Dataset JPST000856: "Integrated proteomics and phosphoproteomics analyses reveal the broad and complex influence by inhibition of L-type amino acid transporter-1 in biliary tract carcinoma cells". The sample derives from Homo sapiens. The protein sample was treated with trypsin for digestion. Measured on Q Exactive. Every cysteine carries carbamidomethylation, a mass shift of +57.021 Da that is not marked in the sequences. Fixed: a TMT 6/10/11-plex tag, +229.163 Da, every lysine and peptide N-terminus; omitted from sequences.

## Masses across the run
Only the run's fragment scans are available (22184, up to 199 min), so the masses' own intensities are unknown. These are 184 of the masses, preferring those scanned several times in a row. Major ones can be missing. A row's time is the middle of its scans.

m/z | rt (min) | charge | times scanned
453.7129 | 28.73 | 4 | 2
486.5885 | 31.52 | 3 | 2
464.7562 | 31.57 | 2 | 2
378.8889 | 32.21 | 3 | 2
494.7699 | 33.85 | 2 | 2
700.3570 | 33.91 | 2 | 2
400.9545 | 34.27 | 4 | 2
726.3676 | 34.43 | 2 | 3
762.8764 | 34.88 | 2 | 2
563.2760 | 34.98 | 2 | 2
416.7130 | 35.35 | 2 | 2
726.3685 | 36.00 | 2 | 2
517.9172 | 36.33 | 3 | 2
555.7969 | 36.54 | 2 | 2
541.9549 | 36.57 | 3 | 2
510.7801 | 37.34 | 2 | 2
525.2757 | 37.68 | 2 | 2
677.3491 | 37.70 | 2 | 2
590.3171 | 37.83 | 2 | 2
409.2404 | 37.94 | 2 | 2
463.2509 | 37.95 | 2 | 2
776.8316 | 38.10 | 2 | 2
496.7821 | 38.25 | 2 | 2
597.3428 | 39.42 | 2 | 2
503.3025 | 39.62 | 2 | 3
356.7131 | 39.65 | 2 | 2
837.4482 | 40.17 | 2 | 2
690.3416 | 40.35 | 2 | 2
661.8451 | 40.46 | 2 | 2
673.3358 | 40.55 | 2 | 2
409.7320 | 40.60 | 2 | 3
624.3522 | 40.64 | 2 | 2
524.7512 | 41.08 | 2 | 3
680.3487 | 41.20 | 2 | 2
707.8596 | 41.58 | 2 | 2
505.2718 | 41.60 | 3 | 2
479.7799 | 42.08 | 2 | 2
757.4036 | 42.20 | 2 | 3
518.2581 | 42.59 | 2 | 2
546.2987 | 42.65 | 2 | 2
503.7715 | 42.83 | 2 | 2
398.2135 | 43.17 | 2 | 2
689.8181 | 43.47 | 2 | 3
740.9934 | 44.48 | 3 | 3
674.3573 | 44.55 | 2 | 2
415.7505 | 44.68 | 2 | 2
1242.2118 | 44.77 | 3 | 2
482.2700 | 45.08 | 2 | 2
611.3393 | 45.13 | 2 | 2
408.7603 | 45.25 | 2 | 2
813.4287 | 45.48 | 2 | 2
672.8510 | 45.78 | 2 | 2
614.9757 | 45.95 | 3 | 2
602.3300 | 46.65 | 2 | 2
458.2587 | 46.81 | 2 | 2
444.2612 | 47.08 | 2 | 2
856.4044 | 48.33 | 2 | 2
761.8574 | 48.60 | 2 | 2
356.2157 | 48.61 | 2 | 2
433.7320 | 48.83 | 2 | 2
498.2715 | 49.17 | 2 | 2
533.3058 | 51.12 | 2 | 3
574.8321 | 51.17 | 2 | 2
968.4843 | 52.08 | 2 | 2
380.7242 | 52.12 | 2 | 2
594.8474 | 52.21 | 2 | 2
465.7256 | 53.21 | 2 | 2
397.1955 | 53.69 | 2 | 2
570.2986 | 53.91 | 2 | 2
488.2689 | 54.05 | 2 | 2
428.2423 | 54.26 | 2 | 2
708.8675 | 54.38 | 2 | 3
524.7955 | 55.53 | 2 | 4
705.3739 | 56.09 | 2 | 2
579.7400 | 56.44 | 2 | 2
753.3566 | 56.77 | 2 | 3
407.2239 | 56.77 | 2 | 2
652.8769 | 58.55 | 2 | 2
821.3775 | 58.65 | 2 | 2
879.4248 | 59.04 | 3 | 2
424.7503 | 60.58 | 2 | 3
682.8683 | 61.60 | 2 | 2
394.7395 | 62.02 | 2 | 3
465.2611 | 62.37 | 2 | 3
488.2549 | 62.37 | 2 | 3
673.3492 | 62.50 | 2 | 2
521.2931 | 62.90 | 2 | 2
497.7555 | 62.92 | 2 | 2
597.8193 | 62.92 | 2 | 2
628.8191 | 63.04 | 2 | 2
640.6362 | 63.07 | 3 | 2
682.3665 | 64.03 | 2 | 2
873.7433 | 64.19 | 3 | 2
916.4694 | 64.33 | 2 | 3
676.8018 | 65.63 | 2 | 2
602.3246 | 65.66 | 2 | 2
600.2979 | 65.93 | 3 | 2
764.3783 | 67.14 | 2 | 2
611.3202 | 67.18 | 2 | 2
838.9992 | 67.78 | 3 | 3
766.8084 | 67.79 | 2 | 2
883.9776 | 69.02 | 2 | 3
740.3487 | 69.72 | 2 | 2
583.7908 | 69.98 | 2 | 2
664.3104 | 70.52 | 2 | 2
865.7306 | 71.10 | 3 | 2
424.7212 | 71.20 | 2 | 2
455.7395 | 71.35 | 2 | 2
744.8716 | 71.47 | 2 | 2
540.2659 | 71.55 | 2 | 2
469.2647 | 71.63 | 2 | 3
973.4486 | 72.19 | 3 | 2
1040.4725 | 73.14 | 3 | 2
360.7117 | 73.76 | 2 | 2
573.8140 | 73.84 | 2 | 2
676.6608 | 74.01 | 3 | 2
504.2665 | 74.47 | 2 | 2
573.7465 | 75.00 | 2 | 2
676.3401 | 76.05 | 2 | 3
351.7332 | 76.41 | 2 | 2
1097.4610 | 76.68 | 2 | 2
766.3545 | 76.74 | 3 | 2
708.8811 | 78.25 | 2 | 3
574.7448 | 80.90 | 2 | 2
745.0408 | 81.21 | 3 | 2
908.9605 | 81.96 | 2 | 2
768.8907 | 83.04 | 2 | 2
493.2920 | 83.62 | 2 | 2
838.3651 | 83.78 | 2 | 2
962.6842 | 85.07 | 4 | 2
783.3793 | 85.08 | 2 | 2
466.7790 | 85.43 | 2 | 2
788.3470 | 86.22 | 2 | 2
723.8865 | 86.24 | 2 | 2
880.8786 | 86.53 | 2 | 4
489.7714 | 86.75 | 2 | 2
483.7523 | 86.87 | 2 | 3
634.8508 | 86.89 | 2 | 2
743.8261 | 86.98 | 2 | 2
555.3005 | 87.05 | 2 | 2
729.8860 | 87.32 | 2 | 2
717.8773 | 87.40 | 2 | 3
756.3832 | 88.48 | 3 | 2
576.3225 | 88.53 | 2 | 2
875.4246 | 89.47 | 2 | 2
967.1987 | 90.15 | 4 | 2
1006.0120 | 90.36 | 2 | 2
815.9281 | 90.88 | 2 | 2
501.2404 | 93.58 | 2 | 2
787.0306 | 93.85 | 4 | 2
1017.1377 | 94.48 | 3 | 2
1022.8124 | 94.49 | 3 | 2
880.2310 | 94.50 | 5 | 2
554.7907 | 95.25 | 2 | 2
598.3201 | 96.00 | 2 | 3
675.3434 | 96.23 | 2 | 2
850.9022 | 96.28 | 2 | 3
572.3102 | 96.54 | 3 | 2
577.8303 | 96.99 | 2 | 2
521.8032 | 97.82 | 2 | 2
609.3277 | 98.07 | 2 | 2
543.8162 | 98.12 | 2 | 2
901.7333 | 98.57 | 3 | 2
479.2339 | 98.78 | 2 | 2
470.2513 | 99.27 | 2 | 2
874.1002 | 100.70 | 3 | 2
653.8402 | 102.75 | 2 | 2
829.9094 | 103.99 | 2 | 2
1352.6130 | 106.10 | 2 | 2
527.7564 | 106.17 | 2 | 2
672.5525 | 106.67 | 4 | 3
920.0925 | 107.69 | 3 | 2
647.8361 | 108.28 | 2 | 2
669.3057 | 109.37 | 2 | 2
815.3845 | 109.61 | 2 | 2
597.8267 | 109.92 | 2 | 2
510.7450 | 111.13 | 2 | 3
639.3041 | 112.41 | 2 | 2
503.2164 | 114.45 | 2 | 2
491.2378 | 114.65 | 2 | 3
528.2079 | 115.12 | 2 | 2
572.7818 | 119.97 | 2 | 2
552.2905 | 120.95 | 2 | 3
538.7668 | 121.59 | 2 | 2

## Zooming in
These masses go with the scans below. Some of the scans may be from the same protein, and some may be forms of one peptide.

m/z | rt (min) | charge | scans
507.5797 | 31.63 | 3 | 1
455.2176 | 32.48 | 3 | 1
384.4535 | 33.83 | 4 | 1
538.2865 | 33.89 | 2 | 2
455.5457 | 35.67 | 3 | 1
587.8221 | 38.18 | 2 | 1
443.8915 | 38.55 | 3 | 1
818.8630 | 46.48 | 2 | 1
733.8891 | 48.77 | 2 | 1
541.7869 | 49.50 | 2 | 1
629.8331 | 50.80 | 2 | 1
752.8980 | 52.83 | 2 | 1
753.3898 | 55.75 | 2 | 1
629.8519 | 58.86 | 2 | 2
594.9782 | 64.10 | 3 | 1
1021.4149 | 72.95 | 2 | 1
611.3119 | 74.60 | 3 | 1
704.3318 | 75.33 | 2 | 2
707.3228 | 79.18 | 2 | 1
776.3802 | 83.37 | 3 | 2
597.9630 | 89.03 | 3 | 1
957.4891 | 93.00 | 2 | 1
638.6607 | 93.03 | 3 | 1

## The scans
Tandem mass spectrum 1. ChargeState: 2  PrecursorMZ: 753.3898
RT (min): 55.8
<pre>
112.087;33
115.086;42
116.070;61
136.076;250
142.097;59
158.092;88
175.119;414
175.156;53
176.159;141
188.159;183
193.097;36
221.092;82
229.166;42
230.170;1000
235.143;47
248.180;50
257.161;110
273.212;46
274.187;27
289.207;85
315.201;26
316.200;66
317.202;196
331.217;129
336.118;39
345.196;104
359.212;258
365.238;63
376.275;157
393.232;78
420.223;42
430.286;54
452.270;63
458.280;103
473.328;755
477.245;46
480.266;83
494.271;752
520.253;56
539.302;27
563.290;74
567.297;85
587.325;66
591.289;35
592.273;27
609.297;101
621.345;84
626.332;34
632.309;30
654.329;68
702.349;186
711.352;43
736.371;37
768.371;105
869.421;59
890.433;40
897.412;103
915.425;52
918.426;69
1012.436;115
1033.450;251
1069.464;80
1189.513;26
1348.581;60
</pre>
Proposed sequence: EVEN[+0.9840]SEDPK
Assignment confidence: very high
From: Vinculin (VCL, P18206)
Annotated peaks:
y1: 376.275
y2: 473.328
b1: 359.212
b2: 458.280
b3: 587.325
b4: 702.349
b6: 918.426
b7: 1033.450
a1: 331.217
a2: 430.286
a6: 890.433
tag ion: 230.170

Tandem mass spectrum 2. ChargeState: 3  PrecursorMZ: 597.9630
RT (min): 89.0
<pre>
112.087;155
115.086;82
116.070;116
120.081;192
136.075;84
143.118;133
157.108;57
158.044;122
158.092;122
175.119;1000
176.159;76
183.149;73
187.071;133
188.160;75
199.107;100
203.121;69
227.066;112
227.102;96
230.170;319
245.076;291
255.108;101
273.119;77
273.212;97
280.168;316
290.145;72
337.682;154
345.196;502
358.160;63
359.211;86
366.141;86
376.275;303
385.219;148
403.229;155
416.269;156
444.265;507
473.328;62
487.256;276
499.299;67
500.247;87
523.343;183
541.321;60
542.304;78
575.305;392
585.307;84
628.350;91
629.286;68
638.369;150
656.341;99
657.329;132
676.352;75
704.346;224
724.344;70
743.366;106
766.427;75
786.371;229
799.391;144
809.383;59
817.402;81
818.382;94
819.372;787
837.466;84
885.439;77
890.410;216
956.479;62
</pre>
Proposed sequence: DVMEDAVEDRLDR
Assignment confidence: very high
From: Syntaxin-binding protein 2 (STXBP2, Q15833)
Annotated peaks:
y1: 175.119
y2: 290.145
y3: 403.229
y4^2: 280.168
y5^2: 337.682
y8^2: 487.256
y12^2: 724.344
b1: 345.196
b2: 444.265
b3: 575.305
b4: 704.346
b5: 819.372
b6: 890.410
b12^2: 809.383
y1-H2O: 157.108
y1-NH3: 158.092
y2-NH3: 273.119
y3-H2O: 385.219
y4-H2O: 541.321
y4-NH3: 542.304
y5-H2O: 656.341
y5-NH3: 657.329
y6-NH3: 786.371
y7-NH3: 885.439
y8-NH3: 956.479
a2: 416.269
a4: 676.352
internal DA: 187.071
internal ED-H2O: 227.066
internal ED: 245.076
internal VEDR: 500.247
imm R-NH3: 112.087
tag ion: 230.170

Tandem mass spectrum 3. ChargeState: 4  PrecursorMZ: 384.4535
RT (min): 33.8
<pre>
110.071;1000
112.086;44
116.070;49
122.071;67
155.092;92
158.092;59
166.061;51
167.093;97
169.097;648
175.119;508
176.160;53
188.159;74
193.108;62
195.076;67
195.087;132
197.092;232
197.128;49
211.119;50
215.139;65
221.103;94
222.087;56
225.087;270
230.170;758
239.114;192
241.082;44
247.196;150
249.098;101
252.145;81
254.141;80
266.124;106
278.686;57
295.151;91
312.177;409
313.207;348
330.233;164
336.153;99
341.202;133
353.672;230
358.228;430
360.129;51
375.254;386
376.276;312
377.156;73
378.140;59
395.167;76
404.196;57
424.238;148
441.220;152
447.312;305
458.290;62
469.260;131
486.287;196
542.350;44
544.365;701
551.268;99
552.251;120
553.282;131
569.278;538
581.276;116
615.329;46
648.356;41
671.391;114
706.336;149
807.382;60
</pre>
Proposed sequence: QQELTHQEHR
Assignment confidence: very high
From: Vinculin (VCL, P18206)
Annotated peaks:
y1: 175.119
y2: 312.177
y3: 441.220
y4: 569.278
y5: 706.336
y5^2: 353.672
y6: 807.382
y6^2: 404.196
b1: 358.228
b2: 486.287
b3: 615.329
y1-NH3: 158.092
y2-NH3: 295.151
y4-H2O: 551.268
y4-NH3: 552.251
b2-NH3: 469.260
a1: 330.233
a2: 458.290
internal HQE-H2O: 377.156
internal HQE: 395.167
imm H: 110.071
imm R-NH3: 112.086
tag ion: 230.170

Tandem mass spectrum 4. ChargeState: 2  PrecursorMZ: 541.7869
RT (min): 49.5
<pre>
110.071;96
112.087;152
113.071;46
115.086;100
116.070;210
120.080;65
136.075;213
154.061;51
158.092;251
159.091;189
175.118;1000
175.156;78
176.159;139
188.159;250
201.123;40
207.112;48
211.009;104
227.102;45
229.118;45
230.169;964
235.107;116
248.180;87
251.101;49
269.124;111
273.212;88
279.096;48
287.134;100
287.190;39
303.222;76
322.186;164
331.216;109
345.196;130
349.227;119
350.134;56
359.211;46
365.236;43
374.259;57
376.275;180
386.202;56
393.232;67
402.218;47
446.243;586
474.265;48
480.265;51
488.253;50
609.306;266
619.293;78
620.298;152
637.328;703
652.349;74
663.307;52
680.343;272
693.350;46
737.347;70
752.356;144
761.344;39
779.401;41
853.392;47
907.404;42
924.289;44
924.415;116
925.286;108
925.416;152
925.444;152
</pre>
Proposed sequence: TN[+0.9840]YAVER
Assignment confidence: very high
From: Transducin beta-like protein 3 (TBL3, Q12788)
Annotated peaks:
y1: 175.118
y4: 474.265
y5: 637.328
y6: 752.356
b1: 331.216
b2: 446.243
b3: 609.306
b4: 680.343
y1-NH3: 158.092
y2-NH3: 287.134
y3-NH3: 386.202
y5-NH3: 620.298
a1: 303.222
a4: 652.349
internal VE-CO: 201.123
internal YA-CO: 207.112
internal VE: 229.118
internal YA: 235.107
internal N[+0.9840]Y-CO: 251.101
internal N[+0.9840]Y: 279.096
internal N[+0.9840]YA: 350.134
imm R-NH3: 112.087
imm Y: 136.075
tag ion: 230.169

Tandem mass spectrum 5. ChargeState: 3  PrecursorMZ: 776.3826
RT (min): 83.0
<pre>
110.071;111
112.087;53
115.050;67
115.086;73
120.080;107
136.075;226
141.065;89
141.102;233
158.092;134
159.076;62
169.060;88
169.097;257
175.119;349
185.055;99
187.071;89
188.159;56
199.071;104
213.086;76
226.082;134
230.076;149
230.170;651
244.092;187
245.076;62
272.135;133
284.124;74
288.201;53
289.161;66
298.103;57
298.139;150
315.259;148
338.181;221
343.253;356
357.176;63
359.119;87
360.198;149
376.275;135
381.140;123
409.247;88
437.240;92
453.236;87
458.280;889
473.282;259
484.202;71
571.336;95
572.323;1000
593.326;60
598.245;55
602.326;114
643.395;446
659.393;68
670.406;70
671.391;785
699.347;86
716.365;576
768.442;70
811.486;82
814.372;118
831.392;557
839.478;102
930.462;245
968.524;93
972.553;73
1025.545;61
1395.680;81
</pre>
Proposed sequence: IN[+0.9840]NVPAEGENEVN[+0.9840]NELANR
Assignment confidence: high
From: CYFIP-related Rac1 interactor B (CYRIB, Q9NUQ9)
Annotated peaks:
y1: 175.119
y2: 289.161
y3: 360.198
y4: 473.282
y5: 602.326
y6: 716.365
y7: 831.392
y8: 930.462
b1: 343.253
b2: 458.280
b3: 572.323
b4: 671.391
b5: 768.442
b6: 839.478
b7: 968.524
b8: 1025.545
y1-NH3: 158.092
y2-NH3: 272.135
y6-NH3: 699.347
y7-NH3: 814.372
a1: 315.259
a4: 643.395
a6: 811.486
internal PA-CO: 141.102
internal EG-CO: 159.076
internal EG-H2O: 169.060
internal PA: 169.097
internal EG: 187.071
internal EN-H2O: 226.082
internal N[+0.9840]N: 230.076
internal EN: 244.092
internal PAE: 298.139
internal NEL: 357.176
internal N[+0.9840]NE: 359.119
internal PAEGE: 484.202
internal PAEGEN: 598.245
imm R-NH3: 112.087
tag ion: 230.170

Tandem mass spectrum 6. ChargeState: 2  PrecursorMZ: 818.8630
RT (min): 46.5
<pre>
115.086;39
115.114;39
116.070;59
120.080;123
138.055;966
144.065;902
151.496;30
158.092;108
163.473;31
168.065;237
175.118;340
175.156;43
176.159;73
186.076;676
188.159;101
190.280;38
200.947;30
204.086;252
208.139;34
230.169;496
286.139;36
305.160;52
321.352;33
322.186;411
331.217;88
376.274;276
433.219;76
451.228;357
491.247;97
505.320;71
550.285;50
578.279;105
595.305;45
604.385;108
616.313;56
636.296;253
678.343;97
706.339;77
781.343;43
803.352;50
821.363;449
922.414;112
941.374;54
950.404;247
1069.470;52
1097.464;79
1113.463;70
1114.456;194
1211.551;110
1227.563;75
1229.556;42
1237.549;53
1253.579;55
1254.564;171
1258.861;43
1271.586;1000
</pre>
Proposed sequence: TCSQDEFR with O-linked sugar of composition HexNAc1Hex1 (+365.132 Da) (unlocalised)
Assignment confidence: high
From: Low-density lipoprotein receptor (LDLR, P01130)
Annotated peaks:
y1: 175.118
y2: 322.186
y3: 451.228
y6: 781.343
y7: 941.374
b1: 331.217
b2: 491.247
b3: 578.279
b4: 706.339
b5: 821.363
b6: 950.404
b7: 1097.464
y1-NH3: 158.092
y2-NH3: 305.160
y3-H2O: 433.219
b5-H2O: 803.352
a3: 550.285
a4: 678.343
a6: 922.414
HexNAc fragment oxonium: 138.055
HexNAc fragment oxonium: 144.065
HexNAc-2H2O oxonium: 168.065
HexNAc-H2O oxonium: 186.076
HexNAc oxonium: 204.086
Y0^2: 636.296
Y0: 1271.586
imm F: 120.080
tag ion: 230.169

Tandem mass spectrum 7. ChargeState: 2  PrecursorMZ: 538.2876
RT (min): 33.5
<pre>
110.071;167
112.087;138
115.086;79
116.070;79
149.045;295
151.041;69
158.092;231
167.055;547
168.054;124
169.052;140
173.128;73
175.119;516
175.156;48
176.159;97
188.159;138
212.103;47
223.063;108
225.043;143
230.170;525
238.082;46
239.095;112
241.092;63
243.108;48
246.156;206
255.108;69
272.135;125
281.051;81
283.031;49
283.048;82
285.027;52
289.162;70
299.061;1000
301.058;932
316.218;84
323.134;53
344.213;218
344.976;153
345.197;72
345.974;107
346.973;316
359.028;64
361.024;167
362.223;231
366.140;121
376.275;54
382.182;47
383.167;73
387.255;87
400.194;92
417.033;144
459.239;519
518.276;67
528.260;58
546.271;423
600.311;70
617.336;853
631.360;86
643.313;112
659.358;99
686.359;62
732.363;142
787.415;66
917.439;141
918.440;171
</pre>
Proposed sequence: NN[+0.9840]SIQNR
Assignment confidence: very high
From: Syntaxin-16 (STX16, O14662)
Annotated peaks:
y1: 175.119
y2: 289.162
y5: 617.336
y6: 732.363
b1: 344.213
b2: 459.239
b3: 546.271
b4: 659.358
b5: 787.415
y1-NH3: 158.092
y2-NH3: 272.135
y3-NH3: 400.194
y5-NH3: 600.311
b3-H2O: 528.260
a1: 316.218
a3: 518.276
a4: 631.360
imm R-NH3: 112.087
tag ion: 230.170

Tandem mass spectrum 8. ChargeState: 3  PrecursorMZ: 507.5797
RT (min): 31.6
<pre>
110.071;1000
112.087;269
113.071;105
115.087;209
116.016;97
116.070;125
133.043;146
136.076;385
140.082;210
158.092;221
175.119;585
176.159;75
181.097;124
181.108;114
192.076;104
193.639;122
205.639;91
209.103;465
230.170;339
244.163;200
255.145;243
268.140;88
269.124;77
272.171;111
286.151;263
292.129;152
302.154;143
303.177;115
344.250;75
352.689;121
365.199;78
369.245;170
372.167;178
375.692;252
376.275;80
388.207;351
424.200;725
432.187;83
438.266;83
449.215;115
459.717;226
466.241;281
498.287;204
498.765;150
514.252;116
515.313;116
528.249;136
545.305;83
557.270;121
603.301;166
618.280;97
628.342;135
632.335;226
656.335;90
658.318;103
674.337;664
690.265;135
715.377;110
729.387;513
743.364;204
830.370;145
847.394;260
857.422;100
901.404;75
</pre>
Proposed sequence: RECGN[+0.9840]AHYQR
Assignment confidence: very high
From: Peptidyl-prolyl cis-trans isomerase FKBP8 (FKBP8, Q14318)
Annotated peaks:
y1: 175.119
y2: 303.177
y3: 466.241
y4: 603.301
y4^2: 302.154
y5: 674.337
b1^2: 193.639
b2: 515.313
b5: 847.394
b5^2: 424.200
b6^2: 459.717
b7^2: 528.249
y1-NH3: 158.092
y2-NH3: 286.151
y3-NH3: 449.215
b2-NH3: 498.287
b3-NH3: 658.318
b5-NH3: 830.370
b6-NH3: 901.404
internal AH-CO: 181.108
internal AH: 209.103
internal YQ: 292.129
internal AHY: 372.167
imm H: 110.071
imm R-NH3: 112.087
imm C(cam): 133.043
imm Y: 136.076
tag ion: 230.170

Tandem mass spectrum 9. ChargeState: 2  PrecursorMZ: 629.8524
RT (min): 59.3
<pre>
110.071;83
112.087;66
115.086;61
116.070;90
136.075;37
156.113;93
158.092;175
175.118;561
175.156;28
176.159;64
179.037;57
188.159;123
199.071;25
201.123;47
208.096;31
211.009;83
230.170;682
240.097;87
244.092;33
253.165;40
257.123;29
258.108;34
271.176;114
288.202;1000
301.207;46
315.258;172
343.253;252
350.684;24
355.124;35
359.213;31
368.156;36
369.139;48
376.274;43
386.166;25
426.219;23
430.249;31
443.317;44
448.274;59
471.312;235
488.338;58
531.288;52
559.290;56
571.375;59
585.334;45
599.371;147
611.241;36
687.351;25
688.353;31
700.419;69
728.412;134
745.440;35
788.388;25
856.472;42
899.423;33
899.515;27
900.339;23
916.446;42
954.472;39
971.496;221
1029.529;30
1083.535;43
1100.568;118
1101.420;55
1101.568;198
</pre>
Proposed sequence: LQQEQDLR
Assignment confidence: very high
From: PH-interacting protein (PHIP, Q8WWQ0)
Annotated peaks:
y1: 175.118
y2: 288.202
y4: 531.288
y6: 788.388
y7: 916.446
b1: 343.253
b2: 471.312
b3: 599.371
b4: 728.412
b5: 856.472
b6: 971.496
y1-NH3: 158.092
y2-NH3: 271.176
y7-NH3: 899.423
b6-NH3: 954.472
a1: 315.258
a2: 443.317
a3: 571.375
a4: 700.419
internal QE-H2O: 240.097
internal QD: 244.092
internal QQ: 257.123
internal QE: 258.108
internal QQE-H2O: 368.156
internal QQE: 386.166
imm R-NH3: 112.087
tag ion: 230.170

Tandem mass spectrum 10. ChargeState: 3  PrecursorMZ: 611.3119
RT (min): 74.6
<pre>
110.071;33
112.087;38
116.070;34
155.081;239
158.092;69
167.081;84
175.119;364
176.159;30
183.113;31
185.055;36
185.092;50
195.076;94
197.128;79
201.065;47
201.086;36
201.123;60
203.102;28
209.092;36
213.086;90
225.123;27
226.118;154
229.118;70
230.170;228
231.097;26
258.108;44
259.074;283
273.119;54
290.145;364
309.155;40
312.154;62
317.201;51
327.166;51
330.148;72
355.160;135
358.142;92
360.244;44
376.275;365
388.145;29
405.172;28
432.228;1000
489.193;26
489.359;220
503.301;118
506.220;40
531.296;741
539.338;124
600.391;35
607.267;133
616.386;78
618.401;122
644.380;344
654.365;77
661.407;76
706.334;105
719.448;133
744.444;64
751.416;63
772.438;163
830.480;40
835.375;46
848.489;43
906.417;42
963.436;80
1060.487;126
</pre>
Proposed sequence: SDVLQPGAEVTTDDR
Assignment confidence: very high
From: Protein transport protein Sec24C (SEC24C, P53992)
Annotated peaks:
y1: 175.119
y2: 290.145
y3: 405.172
y4: 506.220
y5: 607.267
y6: 706.334
y7: 835.375
y8: 906.417
y9: 963.436
y10: 1060.487
b1: 317.201
b2: 432.228
b3: 531.296
b4: 644.380
b5: 772.438
y1-NH3: 158.092
y2-NH3: 273.119
y3-NH3: 388.145
y4-NH3: 489.193
a3: 503.301
a4: 616.386
a5: 744.444
internal PG: 155.081
internal VT-H2O: 183.113
internal TT-H2O: 185.092
internal AE: 201.086
internal VT: 201.123
internal TT: 203.102
internal QP: 226.118
internal EV: 229.118
internal GAE: 258.108
internal PGAE: 355.160
imm R-NH3: 112.087
tag ion: 230.170

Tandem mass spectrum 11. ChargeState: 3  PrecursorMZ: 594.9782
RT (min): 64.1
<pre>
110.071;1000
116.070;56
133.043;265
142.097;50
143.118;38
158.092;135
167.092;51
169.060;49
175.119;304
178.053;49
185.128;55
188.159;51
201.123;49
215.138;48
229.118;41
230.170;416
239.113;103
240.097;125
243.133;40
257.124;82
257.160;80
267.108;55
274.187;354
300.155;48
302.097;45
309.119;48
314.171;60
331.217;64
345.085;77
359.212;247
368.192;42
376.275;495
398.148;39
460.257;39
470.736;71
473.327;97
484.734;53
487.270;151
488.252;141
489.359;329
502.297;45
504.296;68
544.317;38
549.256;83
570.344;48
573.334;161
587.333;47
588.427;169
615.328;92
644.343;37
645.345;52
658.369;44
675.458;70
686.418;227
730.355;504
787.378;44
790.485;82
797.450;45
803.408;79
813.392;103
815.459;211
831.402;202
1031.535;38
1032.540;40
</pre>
Proposed sequence: EQQDTHELAVEVR
Assignment confidence: very high
From: Protocadherin Fat 2 (FAT2, Q9NYQ8)
Annotated peaks:
y1: 175.119
y2: 274.187
y4: 502.297
y5: 573.334
y6: 686.418
y7: 815.459
b1: 359.212
b2: 487.270
b3: 615.328
b4: 730.355
b5: 831.402
b6^2: 484.734
b7^2: 549.256
y1-NH3: 158.092
y2-NH3: 257.160
y7-H2O: 797.450
b5-H2O: 813.392
a1: 331.217
a3: 587.333
a5: 803.408
internal LA: 185.128
internal VE-CO: 201.123
internal EL-CO: 215.138
internal VE: 229.118
internal TH: 239.113
internal EL: 243.133
internal QQ: 257.124
internal HE: 267.108
internal AVE: 300.155
internal ELA: 314.171
imm H: 110.071
tag ion: 230.170

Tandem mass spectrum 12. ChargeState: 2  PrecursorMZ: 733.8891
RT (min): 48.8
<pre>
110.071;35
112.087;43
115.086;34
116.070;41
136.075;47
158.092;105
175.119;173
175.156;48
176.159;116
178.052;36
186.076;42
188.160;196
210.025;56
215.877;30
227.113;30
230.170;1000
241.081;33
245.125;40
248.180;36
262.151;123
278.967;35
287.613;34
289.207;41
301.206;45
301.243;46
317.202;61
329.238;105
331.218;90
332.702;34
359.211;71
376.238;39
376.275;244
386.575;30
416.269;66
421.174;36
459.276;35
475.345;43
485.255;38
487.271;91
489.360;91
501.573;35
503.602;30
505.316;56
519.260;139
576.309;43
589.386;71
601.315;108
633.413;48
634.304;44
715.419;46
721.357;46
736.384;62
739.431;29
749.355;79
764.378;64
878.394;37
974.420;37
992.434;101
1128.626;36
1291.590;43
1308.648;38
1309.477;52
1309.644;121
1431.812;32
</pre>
Proposed sequence: SSDTEENVK
Assignment confidence: very high
From: Myc proto-oncogene protein (MYC, P01106)
Annotated peaks:
y1: 376.275
y2: 475.345
y3: 589.386
b1: 317.202
b3: 519.260
b5: 749.355
b6: 878.394
b7: 992.434
b7-H2O: 974.420
a1: 289.207
a2: 376.238
a5: 721.357
tag ion: 230.170

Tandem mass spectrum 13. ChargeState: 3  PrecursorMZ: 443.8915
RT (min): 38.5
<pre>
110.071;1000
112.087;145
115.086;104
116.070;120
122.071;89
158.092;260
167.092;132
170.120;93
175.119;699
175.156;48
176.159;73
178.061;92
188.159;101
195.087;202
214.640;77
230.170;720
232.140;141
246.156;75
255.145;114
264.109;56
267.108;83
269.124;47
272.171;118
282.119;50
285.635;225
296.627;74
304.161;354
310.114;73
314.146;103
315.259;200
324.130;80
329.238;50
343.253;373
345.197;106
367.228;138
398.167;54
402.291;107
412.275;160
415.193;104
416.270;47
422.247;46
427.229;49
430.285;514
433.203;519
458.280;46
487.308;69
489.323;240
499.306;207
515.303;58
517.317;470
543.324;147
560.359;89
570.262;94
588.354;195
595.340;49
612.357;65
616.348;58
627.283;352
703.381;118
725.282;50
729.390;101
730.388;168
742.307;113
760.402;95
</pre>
Proposed sequence: LSSAN[+0.9840]GHEER
Assignment confidence: very high
From: RNA-binding protein 39 (RBM39, Q14498)
Annotated peaks:
y1: 175.119
y2: 304.161
y3: 433.203
y4: 570.262
y4^2: 285.635
y5: 627.283
y5^2: 314.146
y6: 742.307
b1: 343.253
b2: 430.285
b3: 517.317
b4: 588.354
b5: 703.381
b6: 760.402
y1-NH3: 158.092
y3-H2O: 415.193
y6-NH3: 725.282
b2-H2O: 412.275
b3-H2O: 499.306
a1: 315.259
a2: 402.291
a3: 489.323
a4: 560.359
internal GH-CO: 167.092
internal GH: 195.087
internal HE: 267.108
internal N[+0.9840]GH: 310.114
internal GHE: 324.130
imm H: 110.071
imm R-NH3: 112.087
tag ion: 230.170

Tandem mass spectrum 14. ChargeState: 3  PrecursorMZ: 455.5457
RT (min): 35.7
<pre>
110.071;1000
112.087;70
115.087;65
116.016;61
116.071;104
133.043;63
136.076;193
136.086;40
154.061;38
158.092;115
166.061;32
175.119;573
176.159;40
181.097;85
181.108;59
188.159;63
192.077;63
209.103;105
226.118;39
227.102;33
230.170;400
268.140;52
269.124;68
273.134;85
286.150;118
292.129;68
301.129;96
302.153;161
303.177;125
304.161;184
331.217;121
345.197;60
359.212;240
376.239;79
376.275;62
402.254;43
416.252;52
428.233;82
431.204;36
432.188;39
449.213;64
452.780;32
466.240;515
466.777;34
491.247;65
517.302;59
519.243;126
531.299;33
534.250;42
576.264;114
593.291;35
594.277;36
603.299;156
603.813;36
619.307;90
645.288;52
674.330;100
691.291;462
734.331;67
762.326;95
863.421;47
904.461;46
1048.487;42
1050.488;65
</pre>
Compared with scan 8, this peptide measures about 156.10 Da lighter. The peaks in common include scan 8's y1, y2, y3, y4, y4^2 and y5. Moved by the same mass: scan 8's b2 to 359.212 (b1 here), b5 to 691.291 (b4 here).
Proposed sequence: ECGN[+0.9840]AHYQR
Assignment confidence: very high
From: Peptidyl-prolyl cis-trans isomerase FKBP8 (FKBP8, Q14318)
Annotated peaks:
y1: 175.119
y2: 303.177
y3: 466.240
y4: 603.299
y4^2: 302.153
y5: 674.330
b1: 359.212
b2: 519.243
b3: 576.264
b4: 691.291
b5: 762.326
y1-NH3: 158.092
y2-NH3: 286.150
y3-NH3: 449.213
a1: 331.217
a2: 491.247
a5: 734.331
internal AH-CO: 181.108
internal AH: 209.103
internal HY-CO: 273.134
internal YQ: 292.129
internal HY: 301.129
imm H: 110.071
imm R-NH3: 112.087
imm C(cam): 133.043
imm Y: 136.076
tag ion: 230.170

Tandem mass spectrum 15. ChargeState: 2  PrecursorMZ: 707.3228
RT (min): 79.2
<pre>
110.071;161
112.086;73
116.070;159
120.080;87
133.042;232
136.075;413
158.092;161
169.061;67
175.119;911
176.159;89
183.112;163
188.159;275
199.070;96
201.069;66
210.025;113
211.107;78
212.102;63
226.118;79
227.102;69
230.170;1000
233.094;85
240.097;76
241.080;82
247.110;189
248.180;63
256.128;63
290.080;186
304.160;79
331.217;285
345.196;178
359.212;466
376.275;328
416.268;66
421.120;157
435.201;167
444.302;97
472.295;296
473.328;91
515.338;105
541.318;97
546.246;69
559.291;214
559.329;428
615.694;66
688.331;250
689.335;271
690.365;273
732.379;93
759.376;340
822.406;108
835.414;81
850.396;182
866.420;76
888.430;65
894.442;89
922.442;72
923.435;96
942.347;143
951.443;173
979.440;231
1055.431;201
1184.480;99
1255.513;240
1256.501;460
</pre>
Proposed sequence: ELSMCEMER
Assignment confidence: very high
From: Uveal autoantigen with coiled-coil domains and ankyrin repeats (UACA, Q9BZF9)
Annotated peaks:
y1: 175.119
y2: 304.160
y3: 435.201
y7: 942.347
y8: 1055.431
b1: 359.212
b2: 472.295
b3: 559.329
b4: 690.365
b5: 850.396
b6: 979.440
y1-NH3: 158.092
b3-H2O: 541.318
a1: 331.217
a2: 444.302
a5: 822.406
a6: 951.443
internal MCE: 421.120
imm R-NH3: 112.086
imm C(cam): 133.042
tag ion: 230.170

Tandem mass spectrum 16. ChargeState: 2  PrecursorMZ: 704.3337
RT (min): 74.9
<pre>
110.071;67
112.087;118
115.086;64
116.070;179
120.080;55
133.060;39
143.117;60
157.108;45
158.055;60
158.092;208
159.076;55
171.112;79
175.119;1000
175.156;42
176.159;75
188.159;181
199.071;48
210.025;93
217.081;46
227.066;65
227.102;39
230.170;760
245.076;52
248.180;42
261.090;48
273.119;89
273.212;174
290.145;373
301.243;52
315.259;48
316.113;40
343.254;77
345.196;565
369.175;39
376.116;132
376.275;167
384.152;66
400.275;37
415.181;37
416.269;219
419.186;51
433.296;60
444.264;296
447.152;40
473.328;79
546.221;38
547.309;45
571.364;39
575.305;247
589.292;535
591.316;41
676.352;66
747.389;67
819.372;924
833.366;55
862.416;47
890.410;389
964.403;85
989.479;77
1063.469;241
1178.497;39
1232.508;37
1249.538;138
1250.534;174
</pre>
Compared with scan 2, this peptide measures about 384.21 Da lighter. The peaks in common include scan 2's b1, b2, b3, b5, b6, y1 and y2.
Proposed sequence: DVMEDAVEDR
Assignment confidence: very high
From: Syntaxin-binding protein 2 (STXBP2, Q15833)
Annotated peaks:
y1: 175.119
y2: 290.145
y3: 419.186
y5: 589.292
y7: 833.366
y8: 964.403
y9: 1063.469
b1: 345.196
b2: 444.264
b3: 575.305
b5: 819.372
b6: 890.410
b7: 989.479
y1-H2O: 157.108
y1-NH3: 158.092
y2-NH3: 273.119
a2: 416.269
a3: 547.309
a6: 862.416
internal AV-CO: 143.117
internal AV: 171.112
internal ED-CO: 217.081
internal ED-H2O: 227.066
internal ED: 245.076
internal ME: 261.090
internal EDA: 316.113
internal MED: 376.116
internal EDAV: 415.181
internal MEDA: 447.152
imm R-NH3: 112.087
tag ion: 230.170

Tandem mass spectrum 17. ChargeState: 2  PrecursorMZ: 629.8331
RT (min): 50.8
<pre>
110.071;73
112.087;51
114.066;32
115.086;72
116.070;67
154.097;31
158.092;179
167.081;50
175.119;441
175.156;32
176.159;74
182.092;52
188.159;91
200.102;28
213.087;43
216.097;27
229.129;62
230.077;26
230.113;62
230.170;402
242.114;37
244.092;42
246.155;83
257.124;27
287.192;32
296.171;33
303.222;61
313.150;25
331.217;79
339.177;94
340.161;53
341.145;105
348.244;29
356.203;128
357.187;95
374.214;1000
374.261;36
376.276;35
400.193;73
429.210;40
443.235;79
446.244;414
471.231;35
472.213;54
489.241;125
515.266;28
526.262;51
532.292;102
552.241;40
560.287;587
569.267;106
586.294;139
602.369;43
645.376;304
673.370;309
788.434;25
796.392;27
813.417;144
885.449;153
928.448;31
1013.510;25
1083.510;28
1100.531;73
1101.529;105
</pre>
Proposed sequence: TDNLPN[+0.9840]QAR
Assignment confidence: very high
From: Polypyrimidine tract-binding protein 3 (PTBP3, O95758)
Annotated peaks:
y1: 175.119
y2: 246.155
y3: 374.214
y4: 489.241
y5: 586.294
y7: 813.417
y8: 928.448
b1: 331.217
b2: 446.244
b3: 560.287
b4: 673.370
b6: 885.449
b7: 1013.510
y1-NH3: 158.092
y2-NH3: 229.129
y3-H2O: 356.203
y3-NH3: 357.187
y4-H2O: 471.231
y4-NH3: 472.213
y5-NH3: 569.267
y7-NH3: 796.392
a1: 303.222
a3: 532.292
a4: 645.376
internal QA: 200.102
internal PN[+0.9840]: 213.087
internal N[+0.9840]Q-CO: 216.097
internal DN: 230.077
internal N[+0.9840]Q: 244.092
internal PN[+0.9840]Q: 341.145
imm R-NH3: 112.087
tag ion: 230.170

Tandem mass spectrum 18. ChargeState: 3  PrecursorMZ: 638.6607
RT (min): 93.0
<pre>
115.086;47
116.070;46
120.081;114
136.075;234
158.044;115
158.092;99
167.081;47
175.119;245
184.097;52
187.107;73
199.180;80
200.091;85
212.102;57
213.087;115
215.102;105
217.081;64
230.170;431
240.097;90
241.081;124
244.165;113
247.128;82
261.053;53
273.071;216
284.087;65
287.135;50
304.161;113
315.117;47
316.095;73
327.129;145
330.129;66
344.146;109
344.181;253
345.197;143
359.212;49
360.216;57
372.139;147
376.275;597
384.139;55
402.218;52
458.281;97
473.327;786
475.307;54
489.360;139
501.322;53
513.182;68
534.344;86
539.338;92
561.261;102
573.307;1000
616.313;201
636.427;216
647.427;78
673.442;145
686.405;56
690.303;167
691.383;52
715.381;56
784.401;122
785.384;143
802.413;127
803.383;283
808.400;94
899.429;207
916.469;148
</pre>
Proposed sequence: DLDPN[+0.9840]NVIIEQEER
Assignment confidence: low
Alternatives: DLDPNN[+0.9840]VIIEQEER - low
From: Zinc finger CCHC domain-containing protein 17 (ZCCHC17, Q9NP64)
Annotated peaks (first sequence):
y1: 175.119
y2: 304.161
y4: 561.261
y5: 690.303
y6: 803.383
y7: 916.469
b1: 345.197
b2: 458.281
b3: 573.307
b5: 785.384
b6: 899.429
y1-NH3: 158.092
y2-NH3: 287.135
internal PN[+0.9840]N: 327.129
tag ion: 230.170

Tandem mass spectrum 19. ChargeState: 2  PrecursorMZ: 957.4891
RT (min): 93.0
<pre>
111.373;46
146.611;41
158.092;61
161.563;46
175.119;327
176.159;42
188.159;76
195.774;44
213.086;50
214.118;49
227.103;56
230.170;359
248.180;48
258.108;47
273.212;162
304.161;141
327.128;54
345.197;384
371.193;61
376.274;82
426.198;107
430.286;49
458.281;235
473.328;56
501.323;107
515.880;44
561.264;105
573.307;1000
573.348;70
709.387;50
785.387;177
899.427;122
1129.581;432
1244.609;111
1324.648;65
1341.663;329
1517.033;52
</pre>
Proposed sequence: DLDPN[+0.9840]NVIIEQEER
Assignment confidence: very high
From: Zinc finger CCHC domain-containing protein 17 (ZCCHC17, Q9NP64)
Annotated peaks:
y1: 175.119
y2: 304.161
y4: 561.264
y9: 1129.581
y10: 1244.609
y11: 1341.663
b1: 345.197
b2: 458.281
b3: 573.307
b5: 785.387
b6: 899.427
y1-NH3: 158.092
y11-NH3: 1324.648
a2: 430.286
internal DP: 213.086
internal NV: 214.118
internal EQ: 258.108
internal PN[+0.9840]N: 327.128
internal IEQ: 371.193
internal PN[+0.9840]NV: 426.198
tag ion: 230.170

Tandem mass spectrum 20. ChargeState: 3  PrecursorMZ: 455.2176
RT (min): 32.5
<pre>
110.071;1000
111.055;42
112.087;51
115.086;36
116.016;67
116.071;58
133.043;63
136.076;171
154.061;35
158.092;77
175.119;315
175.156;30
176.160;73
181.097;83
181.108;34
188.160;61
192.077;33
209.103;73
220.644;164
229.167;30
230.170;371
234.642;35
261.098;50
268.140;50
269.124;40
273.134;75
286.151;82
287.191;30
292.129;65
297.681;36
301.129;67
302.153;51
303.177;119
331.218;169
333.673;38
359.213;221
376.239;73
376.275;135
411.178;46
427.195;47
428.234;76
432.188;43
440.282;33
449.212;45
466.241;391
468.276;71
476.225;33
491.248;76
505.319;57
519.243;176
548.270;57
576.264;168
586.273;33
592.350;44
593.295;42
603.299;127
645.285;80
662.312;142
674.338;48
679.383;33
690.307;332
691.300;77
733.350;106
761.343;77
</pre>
Against scan 14, this peptide measures about 0.98 Da lighter. Shared peaks include that scan's b2, b3, y1, y2, y3, y4, y4^2 and y5. Moved by the same mass: that scan's b4 to 690.307, b5 to 761.343.
Proposed sequence: ECGNAHYQR
Assignment confidence: very high
From: Peptidyl-prolyl cis-trans isomerase FKBP8 (FKBP8, Q14318)
Annotated peaks:
y1: 175.119
y2: 303.177
y3: 466.241
y4: 603.299
y4^2: 302.153
y5: 674.338
b1: 359.213
b2: 519.243
b3: 576.264
b4: 690.307
b5: 761.343
y1-NH3: 158.092
y2-NH3: 286.151
y4-NH3: 586.273
a1: 331.218
a2: 491.248
a3: 548.270
a4: 662.312
a5: 733.350
p-H2O^3: 449.212
internal AH-CO: 181.108
internal AH: 209.103
internal HY-CO: 273.134
internal YQ: 292.129
internal HY: 301.129
imm H: 110.071
imm R-NH3: 112.087
imm C(cam): 133.043
imm Y: 136.076
tag ion: 230.170

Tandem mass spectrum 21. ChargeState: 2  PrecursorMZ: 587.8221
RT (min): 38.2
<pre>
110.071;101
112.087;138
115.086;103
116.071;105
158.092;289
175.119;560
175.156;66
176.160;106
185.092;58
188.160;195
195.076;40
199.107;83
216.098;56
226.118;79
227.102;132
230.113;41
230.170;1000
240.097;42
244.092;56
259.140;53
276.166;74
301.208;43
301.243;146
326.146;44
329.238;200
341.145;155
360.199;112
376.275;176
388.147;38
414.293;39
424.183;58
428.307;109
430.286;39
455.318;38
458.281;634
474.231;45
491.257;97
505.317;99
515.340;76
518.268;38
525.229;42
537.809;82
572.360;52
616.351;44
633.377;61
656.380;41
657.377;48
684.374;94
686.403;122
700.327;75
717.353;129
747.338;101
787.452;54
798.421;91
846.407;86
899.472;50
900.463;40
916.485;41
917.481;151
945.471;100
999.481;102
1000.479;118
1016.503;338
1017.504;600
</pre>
Proposed sequence: VVSGNEQGR
Assignment confidence: very high
From: Protocadherin Fat 2 (FAT2, Q9NYQ8)
Annotated peaks:
y1: 175.119
y3: 360.199
y7: 747.338
y8: 846.407
b1: 329.238
b2: 428.307
b3: 515.340
b4: 572.360
b5: 686.403
y1-NH3: 158.092
b6-NH3: 798.421
a1: 301.243
internal SGNE: 388.147
imm R-NH3: 112.087
tag ion: 230.170

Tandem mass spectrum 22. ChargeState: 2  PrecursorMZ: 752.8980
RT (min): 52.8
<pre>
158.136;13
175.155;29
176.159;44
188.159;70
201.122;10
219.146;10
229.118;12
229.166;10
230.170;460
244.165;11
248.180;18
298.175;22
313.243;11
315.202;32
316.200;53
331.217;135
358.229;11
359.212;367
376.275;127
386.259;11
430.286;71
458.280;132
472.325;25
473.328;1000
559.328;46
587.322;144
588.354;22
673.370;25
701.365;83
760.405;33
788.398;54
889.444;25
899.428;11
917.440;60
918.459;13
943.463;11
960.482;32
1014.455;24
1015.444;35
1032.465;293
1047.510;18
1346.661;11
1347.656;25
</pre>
Relative to scan 1, the neutral mass is about 0.98 Da lighter. Shared peaks include scan 1's b1, b2, b3, y1 and y2. Moved by the same mass: that scan's b4 to 701.365, b6 to 917.440, b7 to 1032.465.
Proposed sequence: EVENSEDPK
Assignment confidence: very high
From: Vinculin (VCL, P18206)
Annotated peaks:
y1: 376.275
y2: 473.328
y3: 588.354
y7: 1047.510
b1: 359.212
b2: 458.280
b3: 587.322
b4: 701.365
b5: 788.398
b6: 917.440
b7: 1032.465
b6-H2O: 899.428
b7-H2O: 1014.455
b7-NH3: 1015.444
a1: 331.217
a2: 430.286
a3: 559.328
a4: 673.370
a5: 760.405
a6: 889.444
internal VE-CO: 201.122
internal VE: 229.118
tag ion: 230.170

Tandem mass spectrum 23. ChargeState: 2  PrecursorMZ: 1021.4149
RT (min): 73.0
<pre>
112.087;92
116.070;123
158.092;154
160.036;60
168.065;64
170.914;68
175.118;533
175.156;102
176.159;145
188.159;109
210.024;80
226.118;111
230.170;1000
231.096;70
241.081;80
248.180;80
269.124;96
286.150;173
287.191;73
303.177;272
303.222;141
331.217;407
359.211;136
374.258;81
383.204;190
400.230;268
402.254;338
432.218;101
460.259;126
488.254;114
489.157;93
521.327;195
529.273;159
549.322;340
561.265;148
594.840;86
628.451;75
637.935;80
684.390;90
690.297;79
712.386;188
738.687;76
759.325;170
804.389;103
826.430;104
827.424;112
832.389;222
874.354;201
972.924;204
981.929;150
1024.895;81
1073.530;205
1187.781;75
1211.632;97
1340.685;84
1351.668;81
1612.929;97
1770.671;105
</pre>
Proposed sequence: TAFYNEDDS[+79.9663]EEEQR
Assignment confidence: very high
From: PH-interacting protein (PHIP, Q8WWQ0)
Annotated peaks:
y1: 175.118
y2: 303.177
y3: 432.218
y4: 561.265
y5: 690.297
b1: 331.217
b2: 402.254
b3: 549.322
b4: 712.386
b5: 826.430
y1-NH3: 158.092
y2-NH3: 286.150
y6-H3PO4: 759.325
y7-H3PO4: 874.354
a1: 303.222
a2: 374.258
a3: 521.327
a4: 684.390
imm R-NH3: 112.087
tag ion: 230.170

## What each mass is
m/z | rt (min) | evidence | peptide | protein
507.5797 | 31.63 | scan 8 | RECGN[+0.9840]AHYQR | FKBP8
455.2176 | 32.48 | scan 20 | ECGNAHYQR | FKBP8
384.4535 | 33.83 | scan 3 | QQELTHQEHR | VCL
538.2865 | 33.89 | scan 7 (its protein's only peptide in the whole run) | NN[+0.9840]SIQNR | STX16 (rests on one peptide)
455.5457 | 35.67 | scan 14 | ECGN[+0.9840]AHYQR | FKBP8
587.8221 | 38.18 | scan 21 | VVSGNEQGR | FAT2
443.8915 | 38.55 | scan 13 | LSSAN[+0.9840]GHEER | RBM39
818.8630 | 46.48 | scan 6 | TCSQDEFR plus O-linked sugar of composition HexNAc1Hex1 (+365.132 Da), site not determined | LDLR
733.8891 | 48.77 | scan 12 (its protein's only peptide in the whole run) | SSDTEENVK | MYC (rests on one peptide)
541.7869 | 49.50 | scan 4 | TN[+0.9840]YAVER | TBL3
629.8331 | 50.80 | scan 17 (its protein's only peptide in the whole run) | TDNLPN[+0.9840]QAR | PTBP3 (rests on one peptide)
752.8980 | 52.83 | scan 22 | EVENSEDPK | VCL
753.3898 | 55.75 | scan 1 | EVEN[+0.9840]SEDPK | VCL
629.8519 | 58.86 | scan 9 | LQQEQDLR | PHIP
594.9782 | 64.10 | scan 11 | EQQDTHELAVEVR | FAT2
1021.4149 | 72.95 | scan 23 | TAFYNEDDS[+79.9663]EEEQR | PHIP
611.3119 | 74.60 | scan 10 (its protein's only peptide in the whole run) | SDVLQPGAEVTTDDR | SEC24C (rests on one peptide)
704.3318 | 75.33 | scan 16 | DVMEDAVEDR | STXBP2
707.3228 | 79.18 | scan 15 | ELSMCEMER | UACA
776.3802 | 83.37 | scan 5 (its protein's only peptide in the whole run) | IN[+0.9840]NVPAEGENEVN[+0.9840]NELANR | CYRIB (rests on one peptide)
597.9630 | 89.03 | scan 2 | DVMEDAVEDRLDR | STXBP2
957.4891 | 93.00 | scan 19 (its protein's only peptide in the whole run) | DLDPN[+0.9840]NVIIEQEER | ZCCHC17 (rests on one peptide)
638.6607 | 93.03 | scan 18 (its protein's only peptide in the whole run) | DLDPN[+0.9840]NVIIEQEER (site uncertain) | ZCCHC17 (rests on one peptide)

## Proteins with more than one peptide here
- Scans 1, 3 and 22: 2 peptides of Vinculin (VCL, P18206). These scans cover residues 179-188 and 770-778 of its 1134 residues.
- Scans 2 and 16: 2 peptides of Syntaxin-binding protein 2 (STXBP2, Q15833). These scans cover residues 481-493 of its 593 residues.
- Scans 8, 14 and 20: 2 peptides of Peptidyl-prolyl cis-trans isomerase FKBP8 (FKBP8, Q14318). These scans cover residues 225-234 of its 412 residues.
- Scans 9 and 23: 2 peptides of PH-interacting protein (PHIP, Q8WWQ0). These scans cover residues 650-657 and 1775-1788 of its 1821 residues.
- Scans 11 and 21: 2 peptides of Protocadherin Fat 2 (FAT2, Q9NYQ8). These scans cover residues 2031-2043 and 3255-3263 of its 4349 residues.